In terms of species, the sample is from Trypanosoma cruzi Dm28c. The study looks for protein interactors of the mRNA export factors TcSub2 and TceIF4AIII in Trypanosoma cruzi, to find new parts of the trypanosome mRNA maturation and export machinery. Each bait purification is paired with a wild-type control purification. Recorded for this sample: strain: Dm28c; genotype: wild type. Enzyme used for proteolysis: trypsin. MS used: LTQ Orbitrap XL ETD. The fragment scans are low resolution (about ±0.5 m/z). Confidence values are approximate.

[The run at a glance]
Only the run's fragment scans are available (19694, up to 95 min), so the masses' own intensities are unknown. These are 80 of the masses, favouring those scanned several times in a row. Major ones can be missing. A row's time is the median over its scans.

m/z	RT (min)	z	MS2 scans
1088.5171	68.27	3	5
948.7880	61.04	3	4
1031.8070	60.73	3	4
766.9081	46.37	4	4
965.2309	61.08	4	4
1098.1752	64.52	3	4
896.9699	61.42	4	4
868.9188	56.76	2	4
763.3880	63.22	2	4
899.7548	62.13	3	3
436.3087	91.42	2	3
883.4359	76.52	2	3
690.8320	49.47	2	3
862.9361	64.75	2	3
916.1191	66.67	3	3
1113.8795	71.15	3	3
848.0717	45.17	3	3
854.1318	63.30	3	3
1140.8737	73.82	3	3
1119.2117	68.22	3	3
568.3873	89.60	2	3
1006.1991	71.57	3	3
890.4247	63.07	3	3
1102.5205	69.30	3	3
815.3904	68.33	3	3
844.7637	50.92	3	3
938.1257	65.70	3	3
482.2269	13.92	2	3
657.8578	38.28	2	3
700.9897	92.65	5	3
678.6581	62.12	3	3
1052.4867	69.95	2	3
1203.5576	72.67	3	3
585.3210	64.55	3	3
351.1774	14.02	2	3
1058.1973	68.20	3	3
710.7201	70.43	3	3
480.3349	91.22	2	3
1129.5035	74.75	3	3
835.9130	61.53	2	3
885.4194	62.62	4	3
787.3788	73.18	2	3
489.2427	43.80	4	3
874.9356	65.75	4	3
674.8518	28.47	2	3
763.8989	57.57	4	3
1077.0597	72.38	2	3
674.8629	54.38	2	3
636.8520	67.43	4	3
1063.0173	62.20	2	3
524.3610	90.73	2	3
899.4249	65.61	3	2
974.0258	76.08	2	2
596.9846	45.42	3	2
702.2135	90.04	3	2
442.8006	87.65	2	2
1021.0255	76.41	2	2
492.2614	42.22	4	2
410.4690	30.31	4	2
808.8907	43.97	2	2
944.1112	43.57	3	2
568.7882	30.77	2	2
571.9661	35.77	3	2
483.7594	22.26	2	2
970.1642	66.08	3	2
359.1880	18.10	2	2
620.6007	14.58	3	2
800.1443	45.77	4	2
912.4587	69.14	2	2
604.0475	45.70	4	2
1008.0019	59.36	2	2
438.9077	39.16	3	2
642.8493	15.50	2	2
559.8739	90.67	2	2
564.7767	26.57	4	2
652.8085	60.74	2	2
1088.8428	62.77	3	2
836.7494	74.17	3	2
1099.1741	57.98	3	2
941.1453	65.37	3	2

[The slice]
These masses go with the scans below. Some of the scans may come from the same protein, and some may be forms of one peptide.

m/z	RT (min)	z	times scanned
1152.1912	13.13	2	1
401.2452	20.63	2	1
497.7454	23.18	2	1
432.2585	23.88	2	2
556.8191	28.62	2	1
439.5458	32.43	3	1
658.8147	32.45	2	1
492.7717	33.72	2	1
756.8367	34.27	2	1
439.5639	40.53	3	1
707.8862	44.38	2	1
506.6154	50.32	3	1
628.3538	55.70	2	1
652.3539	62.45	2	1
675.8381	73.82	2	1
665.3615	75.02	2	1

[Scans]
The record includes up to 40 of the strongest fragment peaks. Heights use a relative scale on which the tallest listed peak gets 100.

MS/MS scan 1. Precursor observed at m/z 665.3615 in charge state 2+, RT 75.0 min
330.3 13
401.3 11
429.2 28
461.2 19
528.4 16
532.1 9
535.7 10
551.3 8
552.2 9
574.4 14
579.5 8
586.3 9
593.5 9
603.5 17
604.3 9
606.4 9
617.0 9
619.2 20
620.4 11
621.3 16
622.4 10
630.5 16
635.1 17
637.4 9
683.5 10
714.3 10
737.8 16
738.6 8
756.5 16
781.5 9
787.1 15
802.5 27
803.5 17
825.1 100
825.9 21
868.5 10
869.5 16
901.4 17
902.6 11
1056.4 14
Sequence: [Delta:H(2)C(2)]-VGFVVDIIDGNR - 0.40
Peak identities: 330.3 is b3+; 401.3 is a4+; 429.2 is b4+; 461.2 is y4+; 528.4 is b5+; 574.4 is y5+; 756.5 is b7+; 802.5 is y7+; 803.5 is y7+ M+1; 869.5 is b8+; 901.4 is y8+; 902.6 is y8+ M+1

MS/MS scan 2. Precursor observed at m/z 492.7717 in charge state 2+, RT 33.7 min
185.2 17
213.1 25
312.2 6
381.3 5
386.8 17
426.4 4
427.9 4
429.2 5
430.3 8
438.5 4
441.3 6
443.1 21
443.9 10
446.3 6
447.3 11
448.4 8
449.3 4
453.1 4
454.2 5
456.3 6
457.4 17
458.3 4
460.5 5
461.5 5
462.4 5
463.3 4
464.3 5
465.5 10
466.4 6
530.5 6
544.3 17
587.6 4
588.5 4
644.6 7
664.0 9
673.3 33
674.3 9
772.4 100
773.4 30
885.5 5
Sequence: VLVENPADK - 0.99
Peak identities: 185.2 is a2+; 213.1 is b2+; 312.2 is b3+; 386.8 is y7++; 430.3 is y4+; 441.3 is b4+; 443.1 is y8++; 544.3 is y5+; 673.3 is y6+; 674.3 is y6+ M+1; 772.4 is y7+; 773.4 is y7+ M+1; 885.5 is y8+

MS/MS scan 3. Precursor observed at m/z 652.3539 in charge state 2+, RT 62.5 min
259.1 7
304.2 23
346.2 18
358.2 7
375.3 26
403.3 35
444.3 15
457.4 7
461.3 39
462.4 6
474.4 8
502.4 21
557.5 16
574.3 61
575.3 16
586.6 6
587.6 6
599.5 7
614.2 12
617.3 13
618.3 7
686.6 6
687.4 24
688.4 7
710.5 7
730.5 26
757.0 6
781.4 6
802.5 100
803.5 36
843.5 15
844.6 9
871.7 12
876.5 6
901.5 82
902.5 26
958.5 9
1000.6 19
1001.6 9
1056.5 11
Sequence: VGFVVDIIDGNR - 0.99
Peak identities: 304.2 is b3+; 346.2 is y3+; 375.3 is a4+; 403.3 is b4+; 444.3 is y4-NH3+; 461.3 is y4+; 462.4 is y4+ M+1; 474.4 is a5+; 502.4 is b5+; 574.3 is y5+; 575.3 is y5+ M+1; 599.5 is b6-H2O+; 617.3 is b6+; 618.3 is b6+ M+1; 687.4 is y6+; 688.4 is y6+ M+1; 730.5 is b7+; 802.5 is y7+; 803.5 is y7+ M+1; 843.5 is b8+; 844.6 is b8+ M+1; 901.5 is y8+; 902.5 is y8+ M+1; 958.5 is b9+; 1000.6 is y9+; 1001.6 is y9+ M+1

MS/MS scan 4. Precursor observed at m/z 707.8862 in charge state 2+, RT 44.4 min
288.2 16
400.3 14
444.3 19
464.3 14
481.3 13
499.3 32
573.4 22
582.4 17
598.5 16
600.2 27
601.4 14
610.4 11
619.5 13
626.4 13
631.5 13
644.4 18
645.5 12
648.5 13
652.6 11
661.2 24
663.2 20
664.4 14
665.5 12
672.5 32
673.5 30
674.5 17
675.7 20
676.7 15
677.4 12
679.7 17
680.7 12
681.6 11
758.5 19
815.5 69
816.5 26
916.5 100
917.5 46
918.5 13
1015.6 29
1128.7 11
Sequence: GTQLVTGNAEGVLR - 0.99
Peak identities: 288.2 is y2+; 400.3 is b4+; 444.3 is y4+; 481.3 is b5-H2O+; 499.3 is b5+; 573.4 is y5+; 582.4 is b6-H2O+; 626.4 is y6-H2O+; 644.4 is y6+; 758.5 is y7+; 815.5 is y8+; 816.5 is y8+ M+1; 916.5 is y9+; 917.5 is y9+ M+1; 1015.6 is y10+; 1128.7 is y11+

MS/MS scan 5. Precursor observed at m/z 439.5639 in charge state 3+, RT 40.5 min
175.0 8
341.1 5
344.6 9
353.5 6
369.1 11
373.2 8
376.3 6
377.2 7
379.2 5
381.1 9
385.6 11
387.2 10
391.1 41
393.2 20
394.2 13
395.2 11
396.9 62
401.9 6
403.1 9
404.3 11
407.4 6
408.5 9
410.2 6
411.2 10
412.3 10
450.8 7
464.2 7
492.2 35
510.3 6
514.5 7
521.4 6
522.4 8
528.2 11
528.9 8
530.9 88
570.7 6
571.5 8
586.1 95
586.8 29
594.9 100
Sequence: GAQC[Carbamidomethyl]NYLHIIK - 0.99
Peak identities: 373.2 is y3+; 396.9 is y9+++; 404.3 is b7++; 450.8 is y7++; 492.2 is y4-H2O+; 510.3 is y4+; 530.9 is y8++; 586.1 is b10++; 594.9 is y9++

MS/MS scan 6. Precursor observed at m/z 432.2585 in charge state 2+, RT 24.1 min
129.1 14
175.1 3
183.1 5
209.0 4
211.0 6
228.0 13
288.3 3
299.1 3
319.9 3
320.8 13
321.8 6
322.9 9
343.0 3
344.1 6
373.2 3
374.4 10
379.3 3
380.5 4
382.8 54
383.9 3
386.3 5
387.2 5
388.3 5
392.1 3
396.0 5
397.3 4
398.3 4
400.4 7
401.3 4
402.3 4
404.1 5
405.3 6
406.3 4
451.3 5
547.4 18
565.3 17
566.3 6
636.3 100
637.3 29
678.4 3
Sequence: VKANYIR - 0.99
Peak identities: 175.1 is y1+; 211.0 is b2-NH3+; 228.0 is b2+; 288.3 is y2+; 299.1 is b3+; 382.8 is y6++; 451.3 is y3+; 565.3 is y4+; 566.3 is y4+ M+1; 636.3 is y5+; 637.3 is y5+ M+1

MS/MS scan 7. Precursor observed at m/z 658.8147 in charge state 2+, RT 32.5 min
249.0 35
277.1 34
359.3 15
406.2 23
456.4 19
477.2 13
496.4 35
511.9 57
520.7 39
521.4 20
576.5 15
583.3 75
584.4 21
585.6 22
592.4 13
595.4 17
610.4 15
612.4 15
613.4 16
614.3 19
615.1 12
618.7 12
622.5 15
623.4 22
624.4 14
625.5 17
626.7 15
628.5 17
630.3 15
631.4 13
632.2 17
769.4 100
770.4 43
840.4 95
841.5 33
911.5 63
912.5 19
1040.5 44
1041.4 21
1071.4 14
Sequence: FEEAADASHIAR - 0.99
Peak identities: 249.0 is a2+; 277.1 is b2+; 359.3 is y3+; 406.2 is b3+; 456.4 is y9++; 477.2 is b4+; 496.4 is y4+; 520.7 is y10++; 576.5 is y11-H2O++; 583.3 is y5+; 584.4 is y5+ M+1; 585.6 is y11++; 769.4 is y7+; 770.4 is y7+ M+1; 840.4 is y8+; 841.5 is y8+ M+1; 911.5 is y9+; 912.5 is y9+ M+1; 1040.5 is y10+; 1041.4 is y10+ M+1; 1071.4 is b10+

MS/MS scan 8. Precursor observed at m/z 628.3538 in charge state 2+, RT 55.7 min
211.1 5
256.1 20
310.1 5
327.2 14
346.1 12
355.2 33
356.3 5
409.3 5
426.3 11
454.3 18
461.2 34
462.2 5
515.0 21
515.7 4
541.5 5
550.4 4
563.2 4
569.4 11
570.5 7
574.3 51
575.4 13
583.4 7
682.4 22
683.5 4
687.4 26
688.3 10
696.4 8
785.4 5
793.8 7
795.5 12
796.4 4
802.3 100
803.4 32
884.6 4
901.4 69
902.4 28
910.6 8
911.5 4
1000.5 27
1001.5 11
Sequence: VGVVVDIIDGNR - 0.99
Peak identities: 256.1 is b3+; 327.2 is a4+; 346.1 is y3+; 355.2 is b4+; 356.3 is b4+ M+1; 426.3 is a5+; 454.3 is b5+; 461.2 is y4+; 462.2 is y4+ M+1; 550.4 is y10++; 569.4 is b6+; 574.3 is y5+; 575.4 is y5+ M+1; 682.4 is b7+; 683.5 is b7+ M+1; 687.4 is y6+; 688.3 is y6+ M+1; 785.4 is y7-NH3+; 795.5 is b8+; 796.4 is b8+ M+1; 802.3 is y7+; 803.4 is y7+ M+1; 884.6 is y8-NH3+; 901.4 is y8+; 902.4 is y8+ M+1; 910.6 is b9+; 911.5 is b9+ M+1; 1000.5 is y9+; 1001.5 is y9+ M+1

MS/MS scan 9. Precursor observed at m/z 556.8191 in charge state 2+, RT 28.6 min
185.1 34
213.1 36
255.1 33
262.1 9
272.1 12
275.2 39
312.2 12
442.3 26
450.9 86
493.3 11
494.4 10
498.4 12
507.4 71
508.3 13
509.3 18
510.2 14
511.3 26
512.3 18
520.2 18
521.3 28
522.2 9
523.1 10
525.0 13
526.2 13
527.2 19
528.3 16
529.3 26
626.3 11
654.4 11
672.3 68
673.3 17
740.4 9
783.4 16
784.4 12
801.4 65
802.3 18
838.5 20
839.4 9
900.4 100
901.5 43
Relative to scan 2, the neutral mass is about 128.09 Da heavier. The peaks in common include scan 2's b2+ and b3+. Moved by the same mass, divided by the ion's charge: scan 2's y5+ to 672.3 (y6+ here), y6+ to 801.4 (y7+ here), y7+ to 900.4 (y8+ here), y7++ to 450.9 (y8++ here), y8++ to 507.4 (y9++ here).
Sequence: VLVENPADKK - 0.99
Peak identities: 185.1 is a2+; 213.1 is b2+; 275.2 is y2+; 312.2 is b3+; 450.9 is y8++; 507.4 is y9++; 672.3 is y6+; 673.3 is y6+ M+1; 783.4 is y7-H2O+; 801.4 is y7+; 802.3 is y7+ M+1; 838.5 is b8+; 839.4 is b8+ M+1; 900.4 is y8+; 901.5 is y8+ M+1

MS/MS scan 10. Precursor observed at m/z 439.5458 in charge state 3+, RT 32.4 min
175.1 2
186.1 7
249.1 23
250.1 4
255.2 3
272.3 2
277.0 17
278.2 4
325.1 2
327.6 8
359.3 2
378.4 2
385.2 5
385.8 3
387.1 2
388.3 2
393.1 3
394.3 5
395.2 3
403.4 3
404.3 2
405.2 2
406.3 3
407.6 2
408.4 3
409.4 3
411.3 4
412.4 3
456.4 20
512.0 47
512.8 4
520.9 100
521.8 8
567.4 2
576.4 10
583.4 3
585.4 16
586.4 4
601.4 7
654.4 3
Same neutral mass as scan 7, in a different charge state and at about the same time. Shared peaks include scan 7's b2+, b3+, y3+, y5+, y9++, y10++ and y11++.
Sequence: FEEAADASHIAR - 0.99
Peak identities: 175.1 is y1+; 249.1 is a2+ or y4++; 277.0 is b2+; 327.6 is y6++; 359.3 is y3+; 406.3 is b3+; 456.4 is y9++; 512.0 is y10-H2O++; 520.9 is y10++; 576.4 is y11-H2O++; 583.4 is y5+; 585.4 is y11++; 654.4 is y6+

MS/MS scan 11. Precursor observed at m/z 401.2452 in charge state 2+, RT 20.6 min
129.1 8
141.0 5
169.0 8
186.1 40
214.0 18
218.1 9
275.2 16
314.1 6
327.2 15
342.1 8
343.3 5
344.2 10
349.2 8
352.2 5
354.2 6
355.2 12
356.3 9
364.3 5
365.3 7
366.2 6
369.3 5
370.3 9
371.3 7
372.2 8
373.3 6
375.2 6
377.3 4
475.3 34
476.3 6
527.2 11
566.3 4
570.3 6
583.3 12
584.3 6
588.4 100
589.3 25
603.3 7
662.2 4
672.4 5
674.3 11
Sequence: NVLAEKK - 0.65
Peak identities: 129.1 is y1-H2O+; 186.1 is a2+; 214.0 is b2+; 275.2 is y2+; 327.2 is b3+; 344.2 is y6++; 475.3 is y4+; 476.3 is y4+ M+1; 527.2 is b5+; 570.3 is y5-H2O+; 588.4 is y5+; 589.3 is y5+ M+1

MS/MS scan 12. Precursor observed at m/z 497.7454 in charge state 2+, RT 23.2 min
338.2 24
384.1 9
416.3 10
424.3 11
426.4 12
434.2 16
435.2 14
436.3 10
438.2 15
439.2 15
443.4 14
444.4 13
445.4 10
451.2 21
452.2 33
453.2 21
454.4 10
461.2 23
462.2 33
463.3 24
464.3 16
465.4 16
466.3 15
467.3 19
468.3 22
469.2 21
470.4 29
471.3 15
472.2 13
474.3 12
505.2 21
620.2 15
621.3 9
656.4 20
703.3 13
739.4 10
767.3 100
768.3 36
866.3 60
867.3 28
Sequence: KVFDENDK - 0.98
Peak identities: 384.1 is y6++; 505.2 is y4+; 620.2 is y5+; 767.3 is y6+; 768.3 is y6+ M+1; 866.3 is y7+; 867.3 is y7+ M+1

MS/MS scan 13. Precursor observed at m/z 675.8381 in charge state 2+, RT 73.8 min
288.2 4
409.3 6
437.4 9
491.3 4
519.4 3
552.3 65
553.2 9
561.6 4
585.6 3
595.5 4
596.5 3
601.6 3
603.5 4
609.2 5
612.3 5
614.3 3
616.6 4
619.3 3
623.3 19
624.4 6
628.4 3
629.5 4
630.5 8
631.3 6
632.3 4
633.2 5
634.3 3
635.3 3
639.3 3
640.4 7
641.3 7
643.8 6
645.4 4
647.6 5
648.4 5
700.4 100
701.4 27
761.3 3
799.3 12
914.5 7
Sequence: [Gln->pyro-Glu]-QPDLDVPWELR - 0.99
Peak identities: 288.2 is y2+; 409.3 is a4+; 437.4 is b4+; 552.3 is b5+; 553.2 is b5+ M+1; 623.3 is a6+; 633.2 is b6-H2O+; 700.4 is y5+; 701.4 is y5+ M+1; 799.3 is y6+; 914.5 is y7+

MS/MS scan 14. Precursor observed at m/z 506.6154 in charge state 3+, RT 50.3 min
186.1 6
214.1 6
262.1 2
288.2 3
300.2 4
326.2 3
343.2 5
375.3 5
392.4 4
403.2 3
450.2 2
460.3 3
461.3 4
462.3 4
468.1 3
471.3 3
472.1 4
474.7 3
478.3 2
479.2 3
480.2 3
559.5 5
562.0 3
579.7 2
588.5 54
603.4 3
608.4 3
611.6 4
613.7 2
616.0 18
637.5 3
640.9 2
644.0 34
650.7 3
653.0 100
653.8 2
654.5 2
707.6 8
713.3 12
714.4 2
Sequence: NVEPLKFSVELSR - 0.90
Peak identities: 214.1 is b2+; 262.1 is y2+; 343.2 is b3+; 375.3 is y3+; 588.5 is y10++; 603.4 is y5+; 644.0 is y11-H2O++; 653.0 is y11++

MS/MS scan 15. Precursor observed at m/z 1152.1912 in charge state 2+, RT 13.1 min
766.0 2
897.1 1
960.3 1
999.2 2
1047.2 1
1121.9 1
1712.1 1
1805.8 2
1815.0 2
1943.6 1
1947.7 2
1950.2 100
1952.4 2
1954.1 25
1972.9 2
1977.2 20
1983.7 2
Sequence: none found

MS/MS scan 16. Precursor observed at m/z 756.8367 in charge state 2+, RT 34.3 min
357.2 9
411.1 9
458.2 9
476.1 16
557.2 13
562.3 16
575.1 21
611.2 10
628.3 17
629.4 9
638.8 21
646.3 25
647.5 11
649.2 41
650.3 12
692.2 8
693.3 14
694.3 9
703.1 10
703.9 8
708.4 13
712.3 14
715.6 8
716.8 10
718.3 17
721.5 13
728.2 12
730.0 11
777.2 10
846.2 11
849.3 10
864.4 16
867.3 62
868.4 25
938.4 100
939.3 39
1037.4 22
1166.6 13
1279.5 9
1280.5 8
Sequence: not identified

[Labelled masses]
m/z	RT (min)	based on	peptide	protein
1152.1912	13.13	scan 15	unassigned	-
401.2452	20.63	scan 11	NVLAEKK (uncertain)	KOW domain-containing protein (A0A7J6XYP6), if the peptide is right
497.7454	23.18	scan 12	KVFDENDK	KOW domain-containing protein (A0A7J6XYP6)
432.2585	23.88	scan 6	VKANYIR	KOW domain-containing protein (A0A7J6XYP6)
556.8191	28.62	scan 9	VLVENPADKK	KOW domain-containing protein (A0A7J6XYP6)
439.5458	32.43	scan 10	FEEAADASHIAR	U2 splicing auxiliary factor (V5D4H1)
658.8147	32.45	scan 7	FEEAADASHIAR	U2 splicing auxiliary factor (V5D4H1)
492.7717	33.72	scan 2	VLVENPADK	KOW domain-containing protein (A0A7J6XYP6)
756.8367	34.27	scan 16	unassigned	-
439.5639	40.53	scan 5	GAQC[Carbamidomethyl]NYLHIIK	U2 splicing auxiliary factor (V5D4H1)
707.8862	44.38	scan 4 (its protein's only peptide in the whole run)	GTQLVTGNAEGVLR	U3 small nucleolar RNA-associated protein 13 C-terminal domain-containing protein (V5BSU7) (rests on one peptide)
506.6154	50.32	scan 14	NVEPLKFSVELSR	KOW domain-containing protein (A0A7J6XYP6)
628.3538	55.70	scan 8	VGVVVDIIDGNR	KOW domain-containing protein (A0A7J6XYP6)
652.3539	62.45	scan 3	VGFVVDIIDGNR	a variant or close relative of KOW domain-containing protein (A0A7J6XYP6)
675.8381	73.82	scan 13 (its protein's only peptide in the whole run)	[Gln->pyro-Glu]-QPDLDVPWELR	Integral membrane bound transporter domain-containing protein (V5BEC4) (rests on one peptide)
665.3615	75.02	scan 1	[Delta:H(2)C(2)]-VGFVVDIIDGNR (only a guess)	a variant or close relative of KOW domain-containing protein (A0A7J6XYP6), if the peptide is right

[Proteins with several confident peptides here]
- Scans 2, 3, 6, 8, 9, 12 and 14: 7 peptides of KOW domain-containing protein (ECC02_007478, A0A7J6XYP6) or of its close relatives. Scans 1 and 11 may belong here too.
- Scans 5, 7 and 10: 2 peptides of U2 splicing auxiliary factor (TCDM_09941, V5D4H1). These scans cover residues 105-116 and 154-164 of its 233 residues.